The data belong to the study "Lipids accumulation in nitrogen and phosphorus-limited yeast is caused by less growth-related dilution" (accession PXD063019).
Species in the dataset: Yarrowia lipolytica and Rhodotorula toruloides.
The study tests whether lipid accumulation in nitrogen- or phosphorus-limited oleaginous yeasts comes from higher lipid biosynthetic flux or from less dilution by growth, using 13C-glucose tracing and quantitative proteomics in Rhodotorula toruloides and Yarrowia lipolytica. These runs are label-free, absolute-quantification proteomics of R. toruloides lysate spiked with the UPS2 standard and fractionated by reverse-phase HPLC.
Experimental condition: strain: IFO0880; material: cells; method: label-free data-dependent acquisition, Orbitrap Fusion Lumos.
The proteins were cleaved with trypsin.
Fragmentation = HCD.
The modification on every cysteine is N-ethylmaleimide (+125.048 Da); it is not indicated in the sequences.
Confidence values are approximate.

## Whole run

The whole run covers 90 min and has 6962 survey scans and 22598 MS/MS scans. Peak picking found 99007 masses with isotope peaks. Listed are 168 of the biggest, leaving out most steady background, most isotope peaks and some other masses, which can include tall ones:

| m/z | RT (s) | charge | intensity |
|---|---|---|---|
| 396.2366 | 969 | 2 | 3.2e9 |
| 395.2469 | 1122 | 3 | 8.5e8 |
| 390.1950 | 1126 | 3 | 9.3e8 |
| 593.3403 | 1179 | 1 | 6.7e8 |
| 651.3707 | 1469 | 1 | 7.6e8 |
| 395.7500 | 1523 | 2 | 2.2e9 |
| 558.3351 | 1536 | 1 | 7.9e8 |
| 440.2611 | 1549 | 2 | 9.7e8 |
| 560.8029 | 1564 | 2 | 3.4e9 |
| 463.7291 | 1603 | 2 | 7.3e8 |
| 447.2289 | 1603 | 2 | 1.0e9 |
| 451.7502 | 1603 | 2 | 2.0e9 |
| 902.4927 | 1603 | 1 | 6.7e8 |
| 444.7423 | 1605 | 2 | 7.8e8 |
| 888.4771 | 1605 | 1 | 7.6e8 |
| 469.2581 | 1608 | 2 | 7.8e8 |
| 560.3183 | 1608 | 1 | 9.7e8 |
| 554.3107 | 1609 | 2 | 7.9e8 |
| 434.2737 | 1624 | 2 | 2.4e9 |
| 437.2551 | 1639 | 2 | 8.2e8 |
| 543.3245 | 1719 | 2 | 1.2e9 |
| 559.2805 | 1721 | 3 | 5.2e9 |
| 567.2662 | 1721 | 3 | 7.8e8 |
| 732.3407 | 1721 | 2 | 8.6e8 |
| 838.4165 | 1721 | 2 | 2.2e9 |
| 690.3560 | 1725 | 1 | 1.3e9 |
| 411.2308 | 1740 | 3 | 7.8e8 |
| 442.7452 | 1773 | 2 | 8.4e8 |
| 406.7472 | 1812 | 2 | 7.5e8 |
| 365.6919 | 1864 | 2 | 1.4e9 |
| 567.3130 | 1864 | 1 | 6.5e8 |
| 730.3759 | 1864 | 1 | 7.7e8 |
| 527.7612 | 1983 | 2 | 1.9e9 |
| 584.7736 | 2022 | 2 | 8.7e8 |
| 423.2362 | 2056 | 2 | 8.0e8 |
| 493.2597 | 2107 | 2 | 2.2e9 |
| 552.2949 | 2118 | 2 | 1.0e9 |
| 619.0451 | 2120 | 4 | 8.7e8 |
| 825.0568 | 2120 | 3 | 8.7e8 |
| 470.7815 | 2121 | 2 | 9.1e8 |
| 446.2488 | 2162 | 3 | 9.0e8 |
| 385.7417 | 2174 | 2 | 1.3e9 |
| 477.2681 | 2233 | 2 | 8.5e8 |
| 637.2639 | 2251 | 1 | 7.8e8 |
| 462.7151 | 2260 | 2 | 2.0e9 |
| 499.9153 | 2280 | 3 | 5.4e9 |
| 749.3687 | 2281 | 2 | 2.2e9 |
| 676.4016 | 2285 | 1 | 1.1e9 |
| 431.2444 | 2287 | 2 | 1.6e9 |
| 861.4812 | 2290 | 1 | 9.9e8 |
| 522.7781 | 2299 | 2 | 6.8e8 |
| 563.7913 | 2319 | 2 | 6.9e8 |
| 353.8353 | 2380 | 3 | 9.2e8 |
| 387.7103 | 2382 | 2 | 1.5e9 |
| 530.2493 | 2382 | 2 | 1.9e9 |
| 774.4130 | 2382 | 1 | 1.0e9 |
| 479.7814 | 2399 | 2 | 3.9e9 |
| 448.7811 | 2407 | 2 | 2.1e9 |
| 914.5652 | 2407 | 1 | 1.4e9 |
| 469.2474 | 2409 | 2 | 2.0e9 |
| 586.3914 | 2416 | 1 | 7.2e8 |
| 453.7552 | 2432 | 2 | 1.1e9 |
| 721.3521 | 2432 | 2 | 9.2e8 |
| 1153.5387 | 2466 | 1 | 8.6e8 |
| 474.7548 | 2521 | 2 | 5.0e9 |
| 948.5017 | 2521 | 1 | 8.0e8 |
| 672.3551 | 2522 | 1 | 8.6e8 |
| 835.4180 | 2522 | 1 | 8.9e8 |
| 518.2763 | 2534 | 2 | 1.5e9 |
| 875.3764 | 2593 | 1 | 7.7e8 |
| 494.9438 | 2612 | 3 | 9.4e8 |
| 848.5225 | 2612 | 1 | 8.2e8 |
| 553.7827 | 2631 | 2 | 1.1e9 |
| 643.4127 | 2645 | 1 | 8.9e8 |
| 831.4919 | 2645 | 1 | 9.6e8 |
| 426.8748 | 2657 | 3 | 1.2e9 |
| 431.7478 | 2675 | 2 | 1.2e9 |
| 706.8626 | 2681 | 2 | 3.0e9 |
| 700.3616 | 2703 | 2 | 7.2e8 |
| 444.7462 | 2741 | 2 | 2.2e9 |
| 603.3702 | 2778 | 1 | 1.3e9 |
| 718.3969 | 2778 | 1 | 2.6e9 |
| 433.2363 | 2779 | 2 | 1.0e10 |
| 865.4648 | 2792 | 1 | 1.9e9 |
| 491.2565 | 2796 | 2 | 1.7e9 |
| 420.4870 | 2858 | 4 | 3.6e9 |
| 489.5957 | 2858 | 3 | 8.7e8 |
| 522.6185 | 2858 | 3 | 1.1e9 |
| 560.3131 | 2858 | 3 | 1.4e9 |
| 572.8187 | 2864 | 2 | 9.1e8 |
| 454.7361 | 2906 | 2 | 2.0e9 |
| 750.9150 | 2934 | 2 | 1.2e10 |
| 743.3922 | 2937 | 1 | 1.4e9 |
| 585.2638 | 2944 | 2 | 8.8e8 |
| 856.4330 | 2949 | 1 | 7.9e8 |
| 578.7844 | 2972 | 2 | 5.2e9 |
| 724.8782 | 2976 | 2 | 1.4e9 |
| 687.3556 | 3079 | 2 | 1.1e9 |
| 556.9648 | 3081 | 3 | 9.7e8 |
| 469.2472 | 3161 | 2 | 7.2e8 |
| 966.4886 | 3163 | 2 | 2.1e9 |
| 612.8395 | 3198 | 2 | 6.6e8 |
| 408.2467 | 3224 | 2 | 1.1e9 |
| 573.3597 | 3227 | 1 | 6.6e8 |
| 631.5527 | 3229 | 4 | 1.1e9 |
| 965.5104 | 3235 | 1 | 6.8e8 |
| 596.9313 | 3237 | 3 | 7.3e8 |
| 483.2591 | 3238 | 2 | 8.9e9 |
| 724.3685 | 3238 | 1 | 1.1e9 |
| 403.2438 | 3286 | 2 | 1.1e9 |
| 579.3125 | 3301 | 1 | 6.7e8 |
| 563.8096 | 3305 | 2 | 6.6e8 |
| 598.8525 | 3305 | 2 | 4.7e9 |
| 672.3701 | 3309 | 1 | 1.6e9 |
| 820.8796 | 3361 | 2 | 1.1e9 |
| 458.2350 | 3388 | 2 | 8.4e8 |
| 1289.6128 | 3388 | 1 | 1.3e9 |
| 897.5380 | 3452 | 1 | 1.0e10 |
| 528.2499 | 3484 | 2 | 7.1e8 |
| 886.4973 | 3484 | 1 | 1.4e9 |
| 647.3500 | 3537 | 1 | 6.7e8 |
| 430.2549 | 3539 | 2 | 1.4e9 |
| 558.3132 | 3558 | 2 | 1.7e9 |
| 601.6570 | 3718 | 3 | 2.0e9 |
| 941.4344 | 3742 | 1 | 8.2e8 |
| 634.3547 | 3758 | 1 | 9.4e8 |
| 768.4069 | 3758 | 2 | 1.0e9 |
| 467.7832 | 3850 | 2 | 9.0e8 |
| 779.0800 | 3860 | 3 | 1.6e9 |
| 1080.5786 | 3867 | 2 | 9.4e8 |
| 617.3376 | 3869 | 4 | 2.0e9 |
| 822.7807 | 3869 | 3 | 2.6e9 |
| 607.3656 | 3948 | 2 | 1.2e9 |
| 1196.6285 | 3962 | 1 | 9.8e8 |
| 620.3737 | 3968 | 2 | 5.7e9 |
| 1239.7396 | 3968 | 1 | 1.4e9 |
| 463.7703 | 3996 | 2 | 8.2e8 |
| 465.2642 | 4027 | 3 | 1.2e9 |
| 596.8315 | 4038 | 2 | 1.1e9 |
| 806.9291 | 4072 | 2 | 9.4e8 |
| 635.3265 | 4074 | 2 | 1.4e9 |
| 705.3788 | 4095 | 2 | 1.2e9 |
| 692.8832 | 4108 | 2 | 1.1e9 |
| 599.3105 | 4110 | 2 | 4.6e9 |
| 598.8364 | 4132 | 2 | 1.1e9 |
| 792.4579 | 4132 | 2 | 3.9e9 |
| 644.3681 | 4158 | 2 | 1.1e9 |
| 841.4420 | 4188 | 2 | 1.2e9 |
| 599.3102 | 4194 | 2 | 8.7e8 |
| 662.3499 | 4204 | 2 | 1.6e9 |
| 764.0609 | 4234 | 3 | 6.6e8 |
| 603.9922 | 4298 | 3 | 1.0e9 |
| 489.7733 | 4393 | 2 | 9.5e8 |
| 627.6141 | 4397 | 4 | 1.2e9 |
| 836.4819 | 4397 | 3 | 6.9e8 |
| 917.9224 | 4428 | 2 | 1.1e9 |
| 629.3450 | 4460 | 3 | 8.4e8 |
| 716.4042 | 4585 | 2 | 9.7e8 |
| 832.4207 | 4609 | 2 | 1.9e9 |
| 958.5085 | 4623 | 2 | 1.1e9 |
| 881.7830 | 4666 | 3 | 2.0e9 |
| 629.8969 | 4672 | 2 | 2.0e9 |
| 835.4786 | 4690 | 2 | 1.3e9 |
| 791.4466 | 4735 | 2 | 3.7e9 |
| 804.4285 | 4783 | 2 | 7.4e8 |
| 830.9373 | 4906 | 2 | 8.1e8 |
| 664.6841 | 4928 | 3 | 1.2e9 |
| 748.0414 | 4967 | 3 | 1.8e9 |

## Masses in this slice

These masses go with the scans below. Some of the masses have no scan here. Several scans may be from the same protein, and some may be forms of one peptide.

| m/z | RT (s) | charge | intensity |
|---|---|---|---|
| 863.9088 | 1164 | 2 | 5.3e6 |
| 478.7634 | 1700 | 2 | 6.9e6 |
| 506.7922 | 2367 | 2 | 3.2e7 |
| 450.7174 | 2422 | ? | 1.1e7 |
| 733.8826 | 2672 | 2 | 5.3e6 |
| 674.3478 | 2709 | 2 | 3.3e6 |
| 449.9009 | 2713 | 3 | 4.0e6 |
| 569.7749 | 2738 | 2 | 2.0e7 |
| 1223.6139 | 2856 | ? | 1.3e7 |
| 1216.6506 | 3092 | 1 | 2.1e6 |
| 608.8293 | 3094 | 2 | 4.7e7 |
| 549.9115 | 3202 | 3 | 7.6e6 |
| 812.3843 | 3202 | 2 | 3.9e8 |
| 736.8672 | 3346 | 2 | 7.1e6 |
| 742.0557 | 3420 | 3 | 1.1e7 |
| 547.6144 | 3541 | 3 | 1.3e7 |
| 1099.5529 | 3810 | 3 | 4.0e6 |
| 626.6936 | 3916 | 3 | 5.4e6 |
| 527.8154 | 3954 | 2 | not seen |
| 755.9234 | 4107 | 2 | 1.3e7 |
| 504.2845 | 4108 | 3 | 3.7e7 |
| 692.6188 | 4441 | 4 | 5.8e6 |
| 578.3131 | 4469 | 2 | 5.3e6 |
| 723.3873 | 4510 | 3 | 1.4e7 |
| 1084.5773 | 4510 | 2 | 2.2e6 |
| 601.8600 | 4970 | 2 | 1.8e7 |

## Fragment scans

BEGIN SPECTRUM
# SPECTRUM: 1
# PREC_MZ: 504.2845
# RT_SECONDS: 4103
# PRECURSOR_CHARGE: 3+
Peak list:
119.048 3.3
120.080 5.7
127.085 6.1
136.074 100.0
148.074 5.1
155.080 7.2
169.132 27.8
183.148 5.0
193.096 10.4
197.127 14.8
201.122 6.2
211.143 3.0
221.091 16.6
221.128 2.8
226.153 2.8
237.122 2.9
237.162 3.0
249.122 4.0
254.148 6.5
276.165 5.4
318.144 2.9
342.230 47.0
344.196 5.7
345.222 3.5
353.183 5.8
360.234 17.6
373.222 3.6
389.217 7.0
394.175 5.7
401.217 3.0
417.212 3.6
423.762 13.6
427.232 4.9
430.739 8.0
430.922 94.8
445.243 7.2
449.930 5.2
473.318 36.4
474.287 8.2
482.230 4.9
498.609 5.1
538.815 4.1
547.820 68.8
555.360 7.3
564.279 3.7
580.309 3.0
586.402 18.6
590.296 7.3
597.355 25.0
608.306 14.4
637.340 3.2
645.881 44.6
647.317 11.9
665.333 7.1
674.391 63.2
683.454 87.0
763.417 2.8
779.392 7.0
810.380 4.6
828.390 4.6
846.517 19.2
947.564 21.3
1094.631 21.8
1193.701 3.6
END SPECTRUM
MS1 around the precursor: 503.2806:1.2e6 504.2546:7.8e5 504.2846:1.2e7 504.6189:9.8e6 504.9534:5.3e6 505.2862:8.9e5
Interpreted peaks: 120.08 Imm-F, 127.09 int(GP-CO), 136.07 Imm-Y, 155.08 int(GP), 169.13 int(PV-CO), 183.15 int(PL-CO), 193.10 a2, 197.13 int(PV), 211.14 int(PL), 221.09 b2, 221.13 int(FT-CO), 237.16 y4^2, 249.12 int(FT), 254.15 int(GPV), 318.14 b3, 342.23 y6^2, 344.20 int(PVF), 360.23 y3, 389.22 a4, 401.22 int(GPVF), 417.21 b4, 423.76 y7^2, 430.92 y11^3, 445.24 int(PVFT), 449.93 y12^3, 473.32 y4, 474.29 y8^2, 498.61 p-NH3^3, 538.82 y9-H2O^2, 547.82 y9^2, 564.28 b5, 586.40 y5, 597.36 y10^2, 608.31 int(PVFTY), 645.88 y11^2, 647.32 b6-H2O, 665.33 b6, 674.39 y12^2, 683.45 y6, 810.38 b7-H2O, 828.39 b7, 846.52 y7, 947.56 y8, 1094.63 y9, 1193.70 y10
Possible identities:
1. YGPVFTYPLLGRK: 99%

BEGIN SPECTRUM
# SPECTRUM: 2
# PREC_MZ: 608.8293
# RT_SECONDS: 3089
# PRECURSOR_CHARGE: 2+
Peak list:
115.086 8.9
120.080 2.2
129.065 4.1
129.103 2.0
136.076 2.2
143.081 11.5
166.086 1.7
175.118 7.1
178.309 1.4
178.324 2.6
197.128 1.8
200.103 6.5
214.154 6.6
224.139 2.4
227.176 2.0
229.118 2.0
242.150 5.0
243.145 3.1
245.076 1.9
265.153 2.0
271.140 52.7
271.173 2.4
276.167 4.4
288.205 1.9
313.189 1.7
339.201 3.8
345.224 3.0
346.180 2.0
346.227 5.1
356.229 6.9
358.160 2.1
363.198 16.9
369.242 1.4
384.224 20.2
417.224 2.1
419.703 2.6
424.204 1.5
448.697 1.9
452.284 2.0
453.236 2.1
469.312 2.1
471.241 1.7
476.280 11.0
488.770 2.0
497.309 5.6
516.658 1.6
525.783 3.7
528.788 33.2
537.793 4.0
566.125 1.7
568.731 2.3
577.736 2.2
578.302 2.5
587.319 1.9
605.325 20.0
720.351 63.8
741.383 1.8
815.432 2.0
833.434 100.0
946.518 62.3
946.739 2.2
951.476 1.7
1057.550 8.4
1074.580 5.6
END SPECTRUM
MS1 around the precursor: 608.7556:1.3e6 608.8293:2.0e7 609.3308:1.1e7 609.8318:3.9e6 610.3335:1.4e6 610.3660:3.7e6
Interpreted peaks: 115.09 a2, 143.08 b2, 175.12 y1, 200.10 int(AQ), 214.15 int(QI-CO), 227.18 int(II), 229.12 int(ID), 242.15 int(QI), 243.15 a3, 245.08 int(DE), 271.14 b3, 276.17 y2, 313.19 int(AQI), 356.23 a4, 358.16 int(IDE), 363.20 y3, 384.22 b4, 417.22 y7^2, 469.31 a5, 471.24 int(IIDE), 476.28 y4, 497.31 b5, 528.79 y9-H2O^2, 537.79 y9^2, 587.32 y5-H2O, 605.33 y5, 720.35 y6, 741.38 b7, 815.43 y7-H2O, 833.43 y7, 946.52 y8, 1057.55 y9-NH3, 1074.58 y9
Possible identities:
1. AAQIIDEISTR: 99%

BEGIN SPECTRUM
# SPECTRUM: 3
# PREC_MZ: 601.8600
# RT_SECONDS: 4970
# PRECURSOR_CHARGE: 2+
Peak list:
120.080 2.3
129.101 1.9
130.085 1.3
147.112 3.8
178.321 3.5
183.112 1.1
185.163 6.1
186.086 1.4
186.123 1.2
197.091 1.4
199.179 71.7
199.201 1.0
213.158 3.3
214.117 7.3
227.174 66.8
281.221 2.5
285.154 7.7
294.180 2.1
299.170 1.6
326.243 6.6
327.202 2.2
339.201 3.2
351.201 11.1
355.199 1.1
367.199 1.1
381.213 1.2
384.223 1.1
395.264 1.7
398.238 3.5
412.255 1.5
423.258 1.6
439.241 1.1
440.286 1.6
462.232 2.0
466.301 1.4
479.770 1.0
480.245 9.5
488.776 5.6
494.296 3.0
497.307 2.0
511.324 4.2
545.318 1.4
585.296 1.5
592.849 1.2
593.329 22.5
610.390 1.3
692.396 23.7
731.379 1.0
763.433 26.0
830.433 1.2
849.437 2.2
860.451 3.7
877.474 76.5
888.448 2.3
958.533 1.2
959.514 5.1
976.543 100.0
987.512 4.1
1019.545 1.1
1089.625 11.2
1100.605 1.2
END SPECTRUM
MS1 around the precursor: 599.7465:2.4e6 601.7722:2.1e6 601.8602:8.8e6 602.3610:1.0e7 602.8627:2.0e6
Interpreted peaks: 120.08 Imm-F, 129.10 y1-H2O, 130.09 y1-NH3, 147.11 y1, 185.16 int(LV-CO), 186.09 int(NA), 186.12 int(VN-CO), 199.18 a2, 213.16 int(LV), 214.12 int(VN), 227.17 b2, 285.15 int(VNA), 294.18 y2, 326.24 b3, 327.20 int(LVN), 351.20 y3, 384.22 int(VNAV), 398.24 int(LVNA), 423.26 b4-NH3, 439.24 y8^2, 440.29 b4, 462.23 y4-H2O, 479.77 y9-H2O^2, 480.25 y4, 488.78 y9^2, 494.30 b5-NH3, 511.32 b5, 545.32 y10^2, 592.85 p-H2O^2, 593.33 y5, 610.39 b6, 692.40 y6, 763.43 y7, 860.45 y8-NH3, 877.47 y8, 958.53 y9-H2O, 959.51 y9-NH3, 976.54 y9, 1089.63 y10
Possible identities:
1. LLVNAVLEGFK: 99%

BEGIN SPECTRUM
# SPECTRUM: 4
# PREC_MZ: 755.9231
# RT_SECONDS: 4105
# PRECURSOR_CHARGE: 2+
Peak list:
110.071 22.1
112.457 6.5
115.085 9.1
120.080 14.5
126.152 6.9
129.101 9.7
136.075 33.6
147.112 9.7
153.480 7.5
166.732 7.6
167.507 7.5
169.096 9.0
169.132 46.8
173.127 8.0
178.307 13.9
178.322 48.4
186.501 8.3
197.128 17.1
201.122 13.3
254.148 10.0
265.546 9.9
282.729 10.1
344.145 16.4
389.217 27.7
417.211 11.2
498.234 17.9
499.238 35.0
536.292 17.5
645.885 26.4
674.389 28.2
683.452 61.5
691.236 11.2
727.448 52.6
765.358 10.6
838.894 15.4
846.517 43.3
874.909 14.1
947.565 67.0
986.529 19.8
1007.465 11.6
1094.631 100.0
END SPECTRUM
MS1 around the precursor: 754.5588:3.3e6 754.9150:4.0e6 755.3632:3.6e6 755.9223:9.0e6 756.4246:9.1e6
The same neutral mass as scan 1, in a different charge state and at about the same time. Shared peaks include that scan's b4, y6, y7, y8, y9, y11^2 and y12^2.
Interpreted peaks: 120.08 Imm-F, 129.10 y1-H2O, 136.08 Imm-Y, 147.11 y1, 169.13 int(PV-CO), 197.13 int(PV), 254.15 int(GPV), 389.22 a4, 417.21 b4, 645.89 y11^2, 674.39 y12^2, 683.45 y6, 846.52 y7, 947.57 y8, 1094.63 y9
Possible identities:
1. YGPVFTYPLLGRK: 99%

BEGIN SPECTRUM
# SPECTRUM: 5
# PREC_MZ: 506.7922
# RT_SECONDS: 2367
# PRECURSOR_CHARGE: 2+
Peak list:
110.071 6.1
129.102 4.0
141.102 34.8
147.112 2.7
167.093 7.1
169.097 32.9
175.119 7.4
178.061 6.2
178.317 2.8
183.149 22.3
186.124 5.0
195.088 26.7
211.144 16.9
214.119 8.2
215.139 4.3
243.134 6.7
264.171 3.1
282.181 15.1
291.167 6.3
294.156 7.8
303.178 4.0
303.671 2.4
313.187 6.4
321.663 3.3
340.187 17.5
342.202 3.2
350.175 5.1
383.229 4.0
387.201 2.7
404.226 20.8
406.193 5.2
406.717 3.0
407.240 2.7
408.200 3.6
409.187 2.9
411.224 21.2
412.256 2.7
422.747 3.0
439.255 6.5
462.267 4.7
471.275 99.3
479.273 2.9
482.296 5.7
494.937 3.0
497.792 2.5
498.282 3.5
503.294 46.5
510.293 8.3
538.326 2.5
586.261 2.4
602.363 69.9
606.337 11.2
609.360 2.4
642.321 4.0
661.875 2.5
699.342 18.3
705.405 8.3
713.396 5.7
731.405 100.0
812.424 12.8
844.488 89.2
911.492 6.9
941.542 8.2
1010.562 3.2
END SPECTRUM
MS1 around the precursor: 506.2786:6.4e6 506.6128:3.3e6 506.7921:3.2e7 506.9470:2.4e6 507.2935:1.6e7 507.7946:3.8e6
Interpreted peaks: 141.10 a2, 169.10 b2, 175.12 y1, 183.15 int(PL-CO), 211.14 int(PL), 215.14 int(LE-CO), 243.13 int(LE), 264.17 b3-H2O, 282.18 b3, 303.18 y2, 340.19 int(PLE), 342.20 int(LEV), 383.23 a4, 387.20 y3-NH3, 404.23 y3, 411.22 b4, 422.75 y7^2, 439.26 int(PLEV), 462.27 y8-H2O^2, 471.28 y8^2, 482.30 a5, 497.79 p-H2O^2, 498.28 p-NH3^2, 503.29 y4, 510.29 b5, 538.33 int(PLEVV), 602.36 y5, 609.36 b6, 713.40 y6-H2O, 731.41 y6, 844.49 y7, 941.54 y8
Possible identities:
1. APLEVVTQR: 99%
Likely co-fragmented peptide: GHVNVVVIGHVDSGK (3+), giving 147.11 y1, 195.09 b2, 291.17 y3, 294.16 b3, 406.19 y4, 408.20 b4, 606.34 b6, 642.32 y6, 699.34 y7, 705.41 b7, 812.42 y8, 911.49 y9, 1010.56 y10

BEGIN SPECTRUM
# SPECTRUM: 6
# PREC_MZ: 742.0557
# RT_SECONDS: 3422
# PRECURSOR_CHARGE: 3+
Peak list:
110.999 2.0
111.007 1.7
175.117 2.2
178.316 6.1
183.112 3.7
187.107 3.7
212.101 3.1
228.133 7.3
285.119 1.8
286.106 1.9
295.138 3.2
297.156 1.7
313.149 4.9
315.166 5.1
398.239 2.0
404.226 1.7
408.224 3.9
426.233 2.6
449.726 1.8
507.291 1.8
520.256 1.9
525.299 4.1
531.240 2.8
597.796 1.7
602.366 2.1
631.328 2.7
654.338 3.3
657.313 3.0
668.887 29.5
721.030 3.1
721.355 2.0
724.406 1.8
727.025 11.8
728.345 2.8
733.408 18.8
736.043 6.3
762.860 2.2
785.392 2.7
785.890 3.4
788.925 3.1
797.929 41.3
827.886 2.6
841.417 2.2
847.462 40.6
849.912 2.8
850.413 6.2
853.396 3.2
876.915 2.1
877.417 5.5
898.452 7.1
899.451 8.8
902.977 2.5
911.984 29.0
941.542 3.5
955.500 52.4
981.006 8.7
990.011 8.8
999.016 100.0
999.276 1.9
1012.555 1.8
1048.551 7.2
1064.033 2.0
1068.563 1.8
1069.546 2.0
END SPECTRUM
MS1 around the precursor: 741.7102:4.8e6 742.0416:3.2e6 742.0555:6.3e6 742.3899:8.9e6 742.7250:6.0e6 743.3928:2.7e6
Relative to scan 5, this peptide measures about 1211.58 Da heavier. Shared peaks include scan 5's y1, y3, y5 and y8.
Interpreted peaks: 175.12 y1, 187.11 int(VS), 228.13 b3, 297.16 b4-H2O, 315.17 b4, 404.23 y3, 531.24 b6, 602.37 y5, 668.89 y12^2, 724.41 y13-H2O^2, 733.41 y13^2, 788.93 y14-H2O^2, 797.93 y14^2, 847.46 y15^2, 902.98 y16-H2O^2, 911.98 y16^2, 941.54 y8, 955.50 y17^2, 990.01 y18-H2O^2, 999.02 y18^2, 1048.55 y19^2
Possible identities:
1. GAVSSEVEEPARAPLEVVTQR: 99%

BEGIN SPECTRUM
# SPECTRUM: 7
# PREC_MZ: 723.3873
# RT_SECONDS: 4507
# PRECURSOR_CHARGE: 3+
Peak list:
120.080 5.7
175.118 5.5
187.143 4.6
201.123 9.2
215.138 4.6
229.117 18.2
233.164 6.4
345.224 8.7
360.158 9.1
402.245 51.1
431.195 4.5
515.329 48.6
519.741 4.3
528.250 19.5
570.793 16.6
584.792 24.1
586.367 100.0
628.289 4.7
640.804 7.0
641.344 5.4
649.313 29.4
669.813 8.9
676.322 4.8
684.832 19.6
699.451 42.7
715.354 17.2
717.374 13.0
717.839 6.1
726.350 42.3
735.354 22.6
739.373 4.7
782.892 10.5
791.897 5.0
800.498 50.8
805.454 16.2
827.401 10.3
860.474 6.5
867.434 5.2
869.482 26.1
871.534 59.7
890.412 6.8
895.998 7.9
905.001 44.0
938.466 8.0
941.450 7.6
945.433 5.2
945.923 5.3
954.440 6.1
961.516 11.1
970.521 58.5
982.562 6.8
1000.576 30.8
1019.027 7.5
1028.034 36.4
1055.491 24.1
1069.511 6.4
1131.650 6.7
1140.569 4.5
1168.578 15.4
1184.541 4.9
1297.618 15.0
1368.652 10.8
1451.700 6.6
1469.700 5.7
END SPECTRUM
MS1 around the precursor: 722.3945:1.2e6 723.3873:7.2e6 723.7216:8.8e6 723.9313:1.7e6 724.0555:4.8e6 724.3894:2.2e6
Interpreted peaks: 175.12 y1, 187.14 int(TL-CO), 201.12 a2, 215.14 int(TL), 229.12 b2, 345.22 y3, 360.16 b3, 402.25 y4, 431.20 b4, 515.33 y5, 519.74 b9-NH3^2, 528.25 b9^2, 584.79 b10^2, 586.37 y6, 640.80 b11-NH3^2, 649.31 b11^2, 676.32 b12-NH3^2, 684.83 b12^2, 699.45 y7, 715.35 b6, 726.35 b13-H2O^2, 735.35 b13^2, 782.89 b14-H2O^2, 791.90 b14^2, 800.50 y8, 805.45 y15^2, 860.47 y16-H2O^2, 869.48 y16^2, 871.53 y9, 896.00 y17-H2O^2, 905.00 y17^2, 941.45 b8, 961.52 y18-H2O^2, 970.52 y18^2, 982.56 y10-H2O, 1000.58 y10, 1019.03 y19-H2O^2, 1028.03 y19^2, 1055.49 b9, 1168.58 b10, 1297.62 b11, 1368.65 b12, 1451.70 b13-H2O, 1469.70 b13
Possible identities:
1. LDMAQRPENLEATLALGGLR: 99%

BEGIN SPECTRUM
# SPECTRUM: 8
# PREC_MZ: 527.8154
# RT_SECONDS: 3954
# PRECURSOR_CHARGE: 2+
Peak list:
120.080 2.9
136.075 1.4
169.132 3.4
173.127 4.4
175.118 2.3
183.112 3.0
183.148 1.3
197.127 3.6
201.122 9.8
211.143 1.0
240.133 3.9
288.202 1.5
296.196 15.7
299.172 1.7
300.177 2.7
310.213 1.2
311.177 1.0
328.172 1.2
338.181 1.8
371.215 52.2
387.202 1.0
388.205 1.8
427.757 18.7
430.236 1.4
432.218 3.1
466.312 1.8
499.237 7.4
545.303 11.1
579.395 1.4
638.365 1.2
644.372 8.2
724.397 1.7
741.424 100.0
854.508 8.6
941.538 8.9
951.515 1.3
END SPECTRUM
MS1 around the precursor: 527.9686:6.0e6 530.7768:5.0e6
Interpreted peaks: 169.13 int(PV-CO), 173.13 a2, 175.12 y1, 183.11 b2-H2O, 183.15 int(LP-CO), 197.13 int(PV), 201.12 b2, 211.14 int(LP), 296.20 b3-H2O, 310.21 int(LPV), 371.22 y6^2, 427.76 y7^2, 432.22 y3, 545.30 y4, 644.37 y5, 724.40 y6-NH3, 741.42 y6, 854.51 y7, 941.54 y8
Possible identities:
1. LSLPVLQER: 99%

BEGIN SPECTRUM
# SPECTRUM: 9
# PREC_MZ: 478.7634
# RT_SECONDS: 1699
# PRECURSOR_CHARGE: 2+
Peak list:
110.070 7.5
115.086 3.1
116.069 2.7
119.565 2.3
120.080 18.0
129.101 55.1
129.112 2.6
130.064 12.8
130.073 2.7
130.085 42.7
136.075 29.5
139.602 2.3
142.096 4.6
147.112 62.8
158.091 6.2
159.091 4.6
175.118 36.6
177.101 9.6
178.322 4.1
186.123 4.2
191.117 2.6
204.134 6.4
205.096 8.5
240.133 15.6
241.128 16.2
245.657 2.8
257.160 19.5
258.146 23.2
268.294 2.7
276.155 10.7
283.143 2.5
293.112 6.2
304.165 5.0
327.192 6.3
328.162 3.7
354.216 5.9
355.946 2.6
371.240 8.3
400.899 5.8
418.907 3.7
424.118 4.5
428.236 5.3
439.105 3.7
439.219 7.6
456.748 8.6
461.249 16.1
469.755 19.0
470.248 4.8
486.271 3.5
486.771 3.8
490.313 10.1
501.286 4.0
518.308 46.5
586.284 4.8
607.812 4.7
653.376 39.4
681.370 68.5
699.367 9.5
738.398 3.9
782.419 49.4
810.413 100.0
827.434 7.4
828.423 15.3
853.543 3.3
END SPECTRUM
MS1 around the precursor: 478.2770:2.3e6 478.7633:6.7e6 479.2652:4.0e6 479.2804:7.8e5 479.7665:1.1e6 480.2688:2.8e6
Interpreted peaks: 120.08 Imm-F, 129.10 y1-H2O, 129.11 Imm-R, 130.09 y1-NH3, 136.08 Imm-Y, 147.11 y1, 241.13 b2-NH3, 258.15 y2-H2O, 276.16 y2, 293.11 int(YE), 354.22 b3-NH3, 371.24 b3, 428.24 y6^2, 439.22 y3, 469.76 p-H2O^2, 470.25 p-NH3^2, 490.31 a4, 501.29 b4-NH3, 518.31 b4, 586.28 y4, 653.38 a5, 681.37 b5, 699.37 y5, 782.42 a6, 810.41 b6
Possible identities:
1. TRIFYEK: 95%

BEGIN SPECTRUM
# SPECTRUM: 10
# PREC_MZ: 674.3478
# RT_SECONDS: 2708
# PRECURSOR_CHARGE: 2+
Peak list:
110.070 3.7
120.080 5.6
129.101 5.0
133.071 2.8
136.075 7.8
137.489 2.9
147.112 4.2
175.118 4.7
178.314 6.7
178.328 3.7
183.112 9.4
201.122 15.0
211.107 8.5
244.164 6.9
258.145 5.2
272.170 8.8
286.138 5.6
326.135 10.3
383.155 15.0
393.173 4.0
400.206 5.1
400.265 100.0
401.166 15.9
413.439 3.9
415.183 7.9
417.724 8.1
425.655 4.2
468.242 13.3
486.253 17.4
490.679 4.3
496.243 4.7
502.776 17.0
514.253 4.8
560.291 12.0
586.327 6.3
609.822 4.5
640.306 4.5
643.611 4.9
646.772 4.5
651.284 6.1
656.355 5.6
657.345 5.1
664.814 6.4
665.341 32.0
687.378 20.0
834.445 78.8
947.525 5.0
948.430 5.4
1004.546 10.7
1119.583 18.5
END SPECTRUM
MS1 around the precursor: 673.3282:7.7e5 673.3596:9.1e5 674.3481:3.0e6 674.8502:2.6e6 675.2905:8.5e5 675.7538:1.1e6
Interpreted peaks: 120.08 Imm-F, 129.10 y1-H2O, 147.11 y1, 201.12 a2, 211.11 b2-H2O, 286.14 int(DGI), 326.14 b3-H2O, 383.16 b4-H2O, 400.27 y3, 401.17 b4, 417.72 y7^2, 486.25 a5, 496.24 b5-H2O, 502.78 y9^2, 514.25 b5, 560.29 y10^2, 586.33 y5, 609.82 y11^2, 665.34 p-H2O^2, 687.38 y6, 834.45 y7, 947.53 y8, 948.43 b9, 1004.55 y9, 1119.58 y10
Possible identities:
1. EVDGIFTADPRK: 99%

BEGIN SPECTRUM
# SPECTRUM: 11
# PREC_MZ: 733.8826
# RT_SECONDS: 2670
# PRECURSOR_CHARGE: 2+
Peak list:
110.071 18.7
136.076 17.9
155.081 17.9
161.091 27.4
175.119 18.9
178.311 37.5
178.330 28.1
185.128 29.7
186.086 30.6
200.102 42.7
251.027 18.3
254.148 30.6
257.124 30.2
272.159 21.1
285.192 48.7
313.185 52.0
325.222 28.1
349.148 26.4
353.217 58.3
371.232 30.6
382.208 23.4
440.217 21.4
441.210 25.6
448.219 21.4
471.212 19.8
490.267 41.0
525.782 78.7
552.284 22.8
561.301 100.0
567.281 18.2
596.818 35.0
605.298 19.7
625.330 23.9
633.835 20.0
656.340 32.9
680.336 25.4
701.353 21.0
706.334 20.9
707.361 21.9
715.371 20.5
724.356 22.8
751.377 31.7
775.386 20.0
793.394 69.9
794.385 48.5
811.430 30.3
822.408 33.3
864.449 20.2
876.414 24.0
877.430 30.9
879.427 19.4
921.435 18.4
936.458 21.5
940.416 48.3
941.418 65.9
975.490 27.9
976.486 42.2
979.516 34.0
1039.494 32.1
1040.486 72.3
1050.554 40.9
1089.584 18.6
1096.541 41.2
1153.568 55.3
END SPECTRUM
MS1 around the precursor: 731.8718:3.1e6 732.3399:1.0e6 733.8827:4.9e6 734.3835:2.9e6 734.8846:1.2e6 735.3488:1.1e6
Interpreted peaks: no assignments
Possible identities: no confident match

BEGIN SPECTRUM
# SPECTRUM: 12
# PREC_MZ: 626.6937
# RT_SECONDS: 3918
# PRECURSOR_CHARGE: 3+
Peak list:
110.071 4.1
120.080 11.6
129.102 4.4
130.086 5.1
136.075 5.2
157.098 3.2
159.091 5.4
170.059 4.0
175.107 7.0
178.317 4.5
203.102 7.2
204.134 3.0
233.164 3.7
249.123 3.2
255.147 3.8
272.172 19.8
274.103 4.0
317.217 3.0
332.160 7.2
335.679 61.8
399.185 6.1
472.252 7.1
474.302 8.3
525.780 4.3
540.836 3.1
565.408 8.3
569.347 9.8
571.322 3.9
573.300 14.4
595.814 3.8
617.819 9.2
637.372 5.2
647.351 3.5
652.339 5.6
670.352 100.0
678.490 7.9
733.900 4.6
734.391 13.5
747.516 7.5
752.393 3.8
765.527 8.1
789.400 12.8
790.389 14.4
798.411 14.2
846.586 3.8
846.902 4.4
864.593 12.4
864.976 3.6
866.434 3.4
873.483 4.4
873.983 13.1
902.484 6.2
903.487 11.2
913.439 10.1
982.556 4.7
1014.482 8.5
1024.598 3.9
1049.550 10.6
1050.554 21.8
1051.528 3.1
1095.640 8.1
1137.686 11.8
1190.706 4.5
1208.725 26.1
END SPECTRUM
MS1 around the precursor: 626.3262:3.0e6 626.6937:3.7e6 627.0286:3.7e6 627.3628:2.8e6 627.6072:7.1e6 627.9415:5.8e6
Interpreted peaks: 255.15 y2-NH3, 272.17 y2, 274.10 int(TDG), 335.68 y6^2, 399.19 int(PTAE), 472.25 y4, 540.84 b10^2, 565.41 b5, 569.35 b11^2, 573.30 y5, 652.34 y6-H2O, 670.35 y6, 678.49 b6, 747.52 b7-H2O, 765.53 b7, 798.41 y8, 846.59 b8-H2O, 864.59 b8, 913.44 y9, 1014.48 y10, 1137.69 b11, 1190.71 b12-H2O, 1208.73 b12
Possible identities:
1. KPLLIISVTDGAPTAEPR: 99%
Likely co-fragmented peptide: TTFLDEEVLGK (2+), giving 203.10 b2, 204.13 y2, 317.22 y3, 789.40 y7, 902.48 y8, 1049.55 y9

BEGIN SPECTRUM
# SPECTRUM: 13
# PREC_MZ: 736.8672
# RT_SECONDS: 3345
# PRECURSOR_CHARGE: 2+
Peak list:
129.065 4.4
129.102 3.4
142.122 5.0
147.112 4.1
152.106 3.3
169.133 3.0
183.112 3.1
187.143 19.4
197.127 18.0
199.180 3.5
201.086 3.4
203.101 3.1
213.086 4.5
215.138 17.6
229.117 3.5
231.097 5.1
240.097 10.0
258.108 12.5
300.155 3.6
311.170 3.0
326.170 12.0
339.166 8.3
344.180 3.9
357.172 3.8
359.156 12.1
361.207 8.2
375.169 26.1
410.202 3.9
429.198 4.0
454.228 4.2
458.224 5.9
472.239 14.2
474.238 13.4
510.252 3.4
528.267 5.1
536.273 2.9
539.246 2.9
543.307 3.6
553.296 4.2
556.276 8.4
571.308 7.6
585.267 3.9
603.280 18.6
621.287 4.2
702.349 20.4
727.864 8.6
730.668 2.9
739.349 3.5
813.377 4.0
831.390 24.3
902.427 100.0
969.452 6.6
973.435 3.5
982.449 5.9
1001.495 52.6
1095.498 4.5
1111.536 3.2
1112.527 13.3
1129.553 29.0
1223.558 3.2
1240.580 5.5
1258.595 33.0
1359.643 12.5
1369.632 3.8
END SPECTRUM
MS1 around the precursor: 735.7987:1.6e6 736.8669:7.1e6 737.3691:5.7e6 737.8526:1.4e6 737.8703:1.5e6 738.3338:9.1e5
Interpreted peaks: 129.10 y1-H2O, 147.11 y1, 187.14 a2, 197.13 b2-H2O, 201.09 int(AE), 203.10 int(TE-CO), 213.09 int(TE-H2O), 215.14 b2, 229.12 int(EV), 231.10 int(TE), 240.10 int(EQ-H2O), 258.11 int(EQ), 300.16 int(VAE), 326.17 b3-H2O, 344.18 b3, 359.16 int(TEQ), 375.17 y2, 429.20 int(AEVE), 454.23 b4-H2O, 458.22 int(TEQV), 472.24 b4, 474.24 y3, 553.30 b5-H2O, 556.28 y9-H2O^2, 571.31 b5, 585.27 y4-H2O, 603.28 y4, 621.29 y10-NH3^2, 702.35 y5, 727.86 p-H2O^2, 813.38 y6-H2O, 831.39 y6, 902.43 y7, 1001.50 y8, 1111.54 y9-H2O, 1112.53 y9-NH3, 1129.55 y9, 1240.58 y10-H2O, 1258.60 y10, 1359.64 y11
Possible identities:
1. LTEQVAEVEVCK: 99%

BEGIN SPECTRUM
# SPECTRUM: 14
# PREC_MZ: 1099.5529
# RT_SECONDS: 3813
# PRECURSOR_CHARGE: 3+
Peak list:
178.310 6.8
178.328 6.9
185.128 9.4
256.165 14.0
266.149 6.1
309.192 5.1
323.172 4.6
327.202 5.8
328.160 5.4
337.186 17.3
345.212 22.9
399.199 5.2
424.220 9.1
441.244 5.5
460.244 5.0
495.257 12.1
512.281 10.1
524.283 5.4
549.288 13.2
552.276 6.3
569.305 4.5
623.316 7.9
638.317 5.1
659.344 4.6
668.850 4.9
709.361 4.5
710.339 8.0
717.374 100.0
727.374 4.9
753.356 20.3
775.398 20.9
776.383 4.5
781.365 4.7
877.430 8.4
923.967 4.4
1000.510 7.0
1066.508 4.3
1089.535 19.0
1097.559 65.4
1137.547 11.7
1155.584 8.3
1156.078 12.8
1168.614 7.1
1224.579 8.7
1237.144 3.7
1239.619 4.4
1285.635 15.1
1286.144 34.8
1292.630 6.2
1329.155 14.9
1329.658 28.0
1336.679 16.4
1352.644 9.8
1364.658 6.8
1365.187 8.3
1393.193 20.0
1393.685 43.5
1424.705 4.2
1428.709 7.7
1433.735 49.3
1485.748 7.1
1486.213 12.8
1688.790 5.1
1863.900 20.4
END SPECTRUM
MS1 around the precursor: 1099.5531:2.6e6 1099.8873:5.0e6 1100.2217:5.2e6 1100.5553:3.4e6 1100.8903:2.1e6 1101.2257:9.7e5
Interpreted peaks: 185.13 b2, 256.17 b3, 266.15 int(APP), 309.19 b4-H2O, 323.17 int(PPQ), 327.20 b4, 328.16 int(AAAN), 337.19 int(AAPP), 345.21 y3, 424.22 b5-NH3, 441.24 b5, 460.24 y4, 495.26 b6-NH3, 512.28 b6, 549.29 y10^2, 552.28 b7-NH3, 569.31 b7, 623.32 b8-NH3, 638.32 b14-NH3^2, 668.85 y13^2, 709.36 b9-H2O, 710.34 b9-NH3, 717.37 y14^2, 727.37 b9, 775.40 y7, 1000.51 y9, 1097.56 y10, 1137.55 b13-H2O, 1155.58 b13, 1168.61 y11, 1239.62 y12, 1285.64 y25^2, 1286.14 y25^2 M+1, 1292.63 b14, 1329.16 y26^2, 1329.66 y26^2 M+1, 1336.68 y13, 1364.66 y27^2, 1393.19 y28^2, 1393.69 y28^2 M+1, 1428.71 y29^2, 1433.74 y14, 1485.75 y30^2, 1863.90 b20
Possible identities:
1. LAAANAGASPYPAHPFGQAAPPAAPPQPAFDPTK: 99%

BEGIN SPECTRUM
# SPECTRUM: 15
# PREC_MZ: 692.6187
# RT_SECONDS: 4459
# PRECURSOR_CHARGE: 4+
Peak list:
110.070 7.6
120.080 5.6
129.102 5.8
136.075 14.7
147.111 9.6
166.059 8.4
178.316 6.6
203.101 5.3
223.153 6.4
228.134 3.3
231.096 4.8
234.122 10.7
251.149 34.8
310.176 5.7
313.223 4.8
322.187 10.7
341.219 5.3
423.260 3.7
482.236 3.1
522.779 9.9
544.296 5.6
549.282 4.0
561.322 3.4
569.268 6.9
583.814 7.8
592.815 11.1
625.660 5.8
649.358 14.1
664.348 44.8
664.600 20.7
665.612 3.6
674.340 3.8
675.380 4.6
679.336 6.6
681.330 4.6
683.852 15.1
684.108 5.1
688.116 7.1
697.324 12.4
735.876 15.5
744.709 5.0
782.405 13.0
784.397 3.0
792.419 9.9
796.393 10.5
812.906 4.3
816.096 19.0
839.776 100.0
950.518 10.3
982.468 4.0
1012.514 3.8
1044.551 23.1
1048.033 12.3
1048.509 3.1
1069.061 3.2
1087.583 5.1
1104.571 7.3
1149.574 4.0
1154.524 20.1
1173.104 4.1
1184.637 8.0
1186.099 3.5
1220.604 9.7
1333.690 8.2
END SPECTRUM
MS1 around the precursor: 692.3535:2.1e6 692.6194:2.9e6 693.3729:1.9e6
Interpreted peaks: 110.07 Imm-H, 129.10 y1-H2O, 136.08 Imm-Y, 147.11 y1, 223.15 a2, 228.13 int(GVA), 251.15 b2, 310.18 y2, 322.19 b3, 423.26 y3, 544.30 y9^2, 583.81 y10-H2O^2, 592.82 y10^2, 625.66 b18^3, 649.36 y11^2, 664.35 y24^4, 664.60 y24^4 M+1, 688.12 p-H2O^4, 735.88 b14^2, 782.41 b22^3, 792.42 b15^2, 816.10 y22^3, 839.78 y23^3, 950.52 y8, 1087.58 y9, 1173.10 b22^2, 1184.64 y10
Possible identities:
1. LHAAYVRPGGVAYDLPHGLLEDIYK: 90%

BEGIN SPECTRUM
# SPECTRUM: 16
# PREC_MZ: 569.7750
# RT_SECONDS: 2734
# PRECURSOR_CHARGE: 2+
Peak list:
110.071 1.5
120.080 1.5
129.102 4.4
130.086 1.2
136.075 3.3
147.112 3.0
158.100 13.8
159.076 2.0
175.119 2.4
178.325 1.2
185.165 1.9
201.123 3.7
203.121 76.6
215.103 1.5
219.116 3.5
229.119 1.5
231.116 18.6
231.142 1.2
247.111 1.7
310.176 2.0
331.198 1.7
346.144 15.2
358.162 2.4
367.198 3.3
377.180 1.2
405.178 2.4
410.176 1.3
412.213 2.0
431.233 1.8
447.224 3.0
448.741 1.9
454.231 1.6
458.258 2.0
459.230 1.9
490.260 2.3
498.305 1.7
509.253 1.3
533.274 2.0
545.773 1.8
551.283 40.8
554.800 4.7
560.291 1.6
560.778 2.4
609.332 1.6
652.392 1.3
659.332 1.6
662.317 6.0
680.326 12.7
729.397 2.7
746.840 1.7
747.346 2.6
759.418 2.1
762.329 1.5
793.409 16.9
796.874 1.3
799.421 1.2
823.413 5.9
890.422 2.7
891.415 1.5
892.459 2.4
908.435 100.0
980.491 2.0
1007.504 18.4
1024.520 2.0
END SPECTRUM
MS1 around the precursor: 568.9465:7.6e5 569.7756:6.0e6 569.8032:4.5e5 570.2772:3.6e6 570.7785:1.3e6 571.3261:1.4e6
Interpreted peaks: 129.10 y1-H2O, 130.09 y1-NH3, 136.08 Imm-Y, 147.11 y1, 201.12 int(DL-CO), 203.12 a2, 215.10 int(VD), 229.12 int(DL), 231.12 b2, 310.18 y2, 346.14 b3, 358.16 int(DLE), 367.20 y3, 405.18 int(PSGY), 431.23 a4, 454.23 y4, 459.23 b4, 533.27 y5-H2O, 551.28 y5, 560.78 p-H2O^2, 662.32 y6-H2O, 680.33 y6, 793.41 y7, 890.42 y8-H2O, 891.42 y8-NH3, 908.44 y8, 1007.50 y9
Possible identities:
1. MVDLEPSGYK: 99%

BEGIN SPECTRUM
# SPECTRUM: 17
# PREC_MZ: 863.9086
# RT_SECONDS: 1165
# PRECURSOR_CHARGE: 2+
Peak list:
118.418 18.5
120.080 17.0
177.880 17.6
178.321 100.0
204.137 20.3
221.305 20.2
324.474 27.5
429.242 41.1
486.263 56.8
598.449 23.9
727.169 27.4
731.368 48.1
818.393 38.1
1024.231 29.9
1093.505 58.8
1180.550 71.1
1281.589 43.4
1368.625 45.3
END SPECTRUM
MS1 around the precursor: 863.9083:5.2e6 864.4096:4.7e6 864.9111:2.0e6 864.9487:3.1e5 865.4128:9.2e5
Interpreted peaks: 204.14 y2, 429.24 y5, 486.26 y6, 731.37 y9, 818.39 y10, 1093.51 y13, 1180.55 y14, 1281.59 y15, 1368.63 y16
Possible identities:
1. GTLSSTSSSTSSSAGPGAGK: 90%

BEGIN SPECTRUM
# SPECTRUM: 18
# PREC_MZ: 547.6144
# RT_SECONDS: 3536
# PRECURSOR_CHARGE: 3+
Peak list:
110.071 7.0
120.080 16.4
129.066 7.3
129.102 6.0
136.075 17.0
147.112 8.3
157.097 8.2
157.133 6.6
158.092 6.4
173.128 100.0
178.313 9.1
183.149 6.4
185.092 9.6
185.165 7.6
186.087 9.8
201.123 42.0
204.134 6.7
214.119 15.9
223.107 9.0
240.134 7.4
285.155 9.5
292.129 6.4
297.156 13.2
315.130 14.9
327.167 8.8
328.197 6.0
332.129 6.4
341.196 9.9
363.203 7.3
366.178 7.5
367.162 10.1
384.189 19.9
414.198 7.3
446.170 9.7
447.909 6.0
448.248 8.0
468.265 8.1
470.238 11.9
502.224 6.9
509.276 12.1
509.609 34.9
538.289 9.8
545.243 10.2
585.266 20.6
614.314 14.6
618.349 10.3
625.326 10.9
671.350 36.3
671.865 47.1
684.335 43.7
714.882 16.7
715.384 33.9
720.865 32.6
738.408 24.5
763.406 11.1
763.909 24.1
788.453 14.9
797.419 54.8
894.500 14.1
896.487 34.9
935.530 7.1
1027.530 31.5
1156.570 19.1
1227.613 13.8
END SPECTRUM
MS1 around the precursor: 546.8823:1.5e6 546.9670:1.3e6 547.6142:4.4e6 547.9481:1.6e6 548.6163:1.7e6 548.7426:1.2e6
Interpreted peaks: 110.07 Imm-H, 129.10 y1-H2O, 147.11 y1, 158.09 int(NA-CO), 173.13 a2, 186.09 int(NA), 201.12 b2, 204.13 y2, 214.12 int(VN), 285.16 int(VNA), 315.13 int(NAE), 332.13 int(AEM), 341.20 y3, 414.20 int(VNAE), 446.17 int(NAEM), 470.24 y4, 585.27 y5, 614.31 b6, 684.34 y6, 720.87 y13^2, 797.42 y7, 896.49 y8, 1027.53 y9, 1156.57 y10, 1227.61 y11
Possible identities:
1. SLVNAEMVIVDEHGK: 99%

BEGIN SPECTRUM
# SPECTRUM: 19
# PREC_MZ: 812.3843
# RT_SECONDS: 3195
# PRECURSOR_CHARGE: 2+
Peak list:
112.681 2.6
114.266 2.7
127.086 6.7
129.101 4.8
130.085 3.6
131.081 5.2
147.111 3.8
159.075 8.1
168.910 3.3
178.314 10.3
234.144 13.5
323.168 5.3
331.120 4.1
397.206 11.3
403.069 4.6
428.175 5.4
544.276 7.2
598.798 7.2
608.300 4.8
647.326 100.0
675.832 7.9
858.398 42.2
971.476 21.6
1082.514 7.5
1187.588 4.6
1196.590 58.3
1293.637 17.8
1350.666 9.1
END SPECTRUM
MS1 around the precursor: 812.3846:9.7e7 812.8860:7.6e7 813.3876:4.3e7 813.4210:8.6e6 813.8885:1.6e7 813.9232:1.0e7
Interpreted peaks: 129.10 y1-H2O, 130.09 y1-NH3, 131.08 a2, 147.11 y1, 159.08 b2, 234.14 y2, 323.17 int(PPQ), 331.12 b4, 397.21 y3, 428.18 b5, 544.28 y4, 598.80 y10^2, 647.33 y11^2, 675.83 y12^2, 858.40 y7, 971.48 y8, 1082.51 y9-NH3, 1196.59 y10, 1293.64 y11, 1350.67 y12
Possible identities:
1. SADGPPQLGQEFYSK: 99%

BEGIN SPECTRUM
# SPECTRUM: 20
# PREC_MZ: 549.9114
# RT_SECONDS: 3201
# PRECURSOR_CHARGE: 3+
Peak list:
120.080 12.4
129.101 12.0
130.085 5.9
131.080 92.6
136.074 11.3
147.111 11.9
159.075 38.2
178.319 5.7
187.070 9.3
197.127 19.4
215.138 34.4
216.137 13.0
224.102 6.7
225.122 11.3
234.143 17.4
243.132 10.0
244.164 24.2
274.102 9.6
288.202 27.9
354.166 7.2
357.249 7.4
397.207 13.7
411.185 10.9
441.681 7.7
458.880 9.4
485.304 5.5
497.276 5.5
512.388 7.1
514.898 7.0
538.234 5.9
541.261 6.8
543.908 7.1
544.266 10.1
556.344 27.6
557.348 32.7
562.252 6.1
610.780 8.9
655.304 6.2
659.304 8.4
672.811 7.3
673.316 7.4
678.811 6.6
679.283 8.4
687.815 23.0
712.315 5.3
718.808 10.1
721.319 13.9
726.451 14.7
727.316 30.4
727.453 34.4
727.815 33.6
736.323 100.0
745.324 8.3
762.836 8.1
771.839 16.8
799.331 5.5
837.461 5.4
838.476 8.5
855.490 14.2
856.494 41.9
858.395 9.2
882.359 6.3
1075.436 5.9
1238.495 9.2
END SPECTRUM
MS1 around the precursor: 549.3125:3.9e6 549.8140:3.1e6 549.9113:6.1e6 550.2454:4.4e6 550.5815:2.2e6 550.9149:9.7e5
Relative to scan 19, the neutral mass is about 23.96 Da heavier. Recurring here: scan 19's b2, y1, y2, y3 and y4. Shifted by that mass, divided by the ion's charge: that scan's y7 to 882.36, y10^2 to 610.78, y11^2 to 659.30, y12^2 to 687.82.
Interpreted peaks: 120.08 Imm-F, 129.10 y1-H2O, 130.09 y1-NH3, 131.08 a2, 136.07 Imm-Y, 147.11 y1, 159.08 b2, 187.07 int(AD), 216.14 y2-H2O, 234.14 y2, 274.10 b3, 397.21 y3, 441.68 y7^2, 458.88 y12^3, 543.91 p-H2O^3, 544.27 y4, 562.25 y9^2, 610.78 y10^2, 659.30 y11^2, 678.81 y12-H2O^2, 687.82 y12^2, 736.32 y13-H2O^2, 745.32 y13^2, 771.84 y14-H2O^2, 882.36 y7
Possible identities:
1. SADGPPQLGQEFYSK with an aluminium ion in place of three protons (+23.958 Da); the site is not settled: 90%

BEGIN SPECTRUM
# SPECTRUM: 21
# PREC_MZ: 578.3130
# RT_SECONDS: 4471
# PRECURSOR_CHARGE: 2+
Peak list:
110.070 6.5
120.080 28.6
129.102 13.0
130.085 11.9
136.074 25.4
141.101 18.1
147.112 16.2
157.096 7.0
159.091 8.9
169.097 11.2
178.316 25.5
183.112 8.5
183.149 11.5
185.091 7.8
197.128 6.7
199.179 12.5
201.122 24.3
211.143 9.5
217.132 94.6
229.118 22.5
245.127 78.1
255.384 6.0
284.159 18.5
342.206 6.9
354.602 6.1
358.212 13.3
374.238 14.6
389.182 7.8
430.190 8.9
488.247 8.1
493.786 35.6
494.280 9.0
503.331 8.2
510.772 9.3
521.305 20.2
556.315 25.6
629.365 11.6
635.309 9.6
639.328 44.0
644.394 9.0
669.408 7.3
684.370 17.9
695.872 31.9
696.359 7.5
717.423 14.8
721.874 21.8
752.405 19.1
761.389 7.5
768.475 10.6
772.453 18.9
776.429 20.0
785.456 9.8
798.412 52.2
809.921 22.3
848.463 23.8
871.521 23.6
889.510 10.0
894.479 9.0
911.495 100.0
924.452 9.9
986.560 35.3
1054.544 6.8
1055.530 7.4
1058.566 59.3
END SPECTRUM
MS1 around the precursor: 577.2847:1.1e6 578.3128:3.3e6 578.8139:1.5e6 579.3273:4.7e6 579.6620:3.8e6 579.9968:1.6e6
Interpreted peaks: 120.08 Imm-F, 129.10 y1-H2O, 130.09 y1-NH3, 136.07 Imm-Y, 147.11 y1, 217.13 a2, 245.13 b2, 358.21 b3, 374.24 y3, 521.31 y4, 635.31 b5, 684.37 y5, 798.41 y6, 894.48 y7-NH3, 911.50 y7, 1058.57 y8
Possible identities:
1. PFINYFNLK: 99%

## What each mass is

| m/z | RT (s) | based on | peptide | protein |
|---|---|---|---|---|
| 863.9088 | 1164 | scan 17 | GTLSSTSSSTSSSAGPGAGK | Uncharacterized protein (A0A2S9ZZW5) |
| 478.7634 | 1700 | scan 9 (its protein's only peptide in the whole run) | TRIFYEK | 40S ribosomal protein S6 (A0A061BFS2) (rests on one peptide) |
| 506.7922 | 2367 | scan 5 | APLEVVTQR | Uncharacterized protein (A0A0K3CF81) |
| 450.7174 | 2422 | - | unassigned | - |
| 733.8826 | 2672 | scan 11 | unassigned | - |
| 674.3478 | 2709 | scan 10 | EVDGIFTADPRK | aspartate kinase (A0A061B704) |
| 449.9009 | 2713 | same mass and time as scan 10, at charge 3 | EVDGIFTADPRK | aspartate kinase (A0A061B704) |
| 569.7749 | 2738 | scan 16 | MVDLEPSGYK | Uncharacterized protein (A0A2S9ZZW5) |
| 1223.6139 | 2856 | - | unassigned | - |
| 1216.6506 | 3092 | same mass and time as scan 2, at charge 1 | AAQIIDEISTR | aspartate kinase (A0A061B704) |
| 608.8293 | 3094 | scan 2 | AAQIIDEISTR | aspartate kinase (A0A061B704) |
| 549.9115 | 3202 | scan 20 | SADGPPQLGQEFYSK + an aluminium ion in place of three protons (+23.958 Da) (site open) | aspartate kinase (A0A061B704) |
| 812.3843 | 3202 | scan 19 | SADGPPQLGQEFYSK | aspartate kinase (A0A061B704) |
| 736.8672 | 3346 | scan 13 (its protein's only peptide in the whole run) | LTEQVAEVEVCK | FGENESH: predicted gene_6.382 protein (A0A0K3CCX0) (rests on one peptide) |
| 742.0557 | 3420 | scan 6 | GAVSSEVEEPARAPLEVVTQR | Uncharacterized protein (A0A0K3CF81) |
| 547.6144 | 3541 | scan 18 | SLVNAEMVIVDEHGK | Vacuolar protein sorting-associated protein (A0A2T0AFZ5) |
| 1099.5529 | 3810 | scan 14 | LAAANAGASPYPAHPFGQAAPPAAPPQPAFDPTK | von Willebrand factor, type A domain containing protein (A0A2S9ZZF7) |
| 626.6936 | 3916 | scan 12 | KPLLIISVTDGAPTAEPR | von Willebrand factor, type A domain containing protein (A0A2S9ZZF7) |
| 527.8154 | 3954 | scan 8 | LSLPVLQER | Vacuolar protein sorting-associated protein (A0A2T0AFZ5) |
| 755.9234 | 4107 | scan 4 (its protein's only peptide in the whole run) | YGPVFTYPLLGRK | Cytochrome P450 (A0A0K3CAX2) (rests on one peptide) |
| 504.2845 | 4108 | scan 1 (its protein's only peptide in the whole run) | YGPVFTYPLLGRK | Cytochrome P450 (A0A0K3CAX2) (rests on one peptide) |
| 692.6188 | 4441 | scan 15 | LHAAYVRPGGVAYDLPHGLLEDIYK | BY PROTMAP: gi|472588267|gb|EMS25739.1| NADH dehydrogenase (Ubiquinone) Fe-S protein 2 [Rhodosporidium toruloides NP11] gi|647396053|emb|CDR38075.1| RHTO0S03e03004g1_1 [Rhodosporidium toruloides] (A0A0K3CIH4) |
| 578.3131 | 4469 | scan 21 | PFINYFNLK | Vacuolar protein sorting-associated protein (A0A2T0AFZ5) |
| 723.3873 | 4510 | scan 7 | LDMAQRPENLEATLALGGLR | Vacuolar protein sorting-associated protein (A0A2T0AFZ5) |
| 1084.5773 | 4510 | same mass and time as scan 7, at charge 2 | LDMAQRPENLEATLALGGLR | Vacuolar protein sorting-associated protein (A0A2T0AFZ5) |
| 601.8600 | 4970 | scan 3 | LLVNAVLEGFK | Vacuolar protein sorting-associated protein (A0A2T0AFZ5) |

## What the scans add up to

- Scans 2, 10, 19 and 20: 3 peptides of aspartate kinase (RHTO0S_10e05798g, A0A061B704). These scans cover residues 186-196, 248-262 and 322-333 of its 586 residues.
- Scans 3, 7, 8, 18 and 21: 5 peptides of Vacuolar protein sorting-associated protein (AAT19DRAFT_12350, A0A2T0AFZ5). These scans cover residues 525-544, 982-992, 1866-1874, 2064-2078 and 2873-2881 of its 3211 residues.
- Scans 5 and 6: 2 peptides of Uncharacterized protein (FGENESH: predicted gene_8.75, A0A0K3CF81). These scans cover residues 263-283 of its 1235 residues.
- Scans 12 and 14: 2 peptides of von Willebrand factor, type A domain containing protein (AAT19DRAFT_10653, A0A2S9ZZF7). These scans cover residues 7-40 and 205-222 of its 349 residues.
- Scans 16 and 17: 2 peptides of Uncharacterized protein (AAT19DRAFT_10155, A0A2S9ZZW5). These scans cover residues 91-100 and 113-132 of its 169 residues.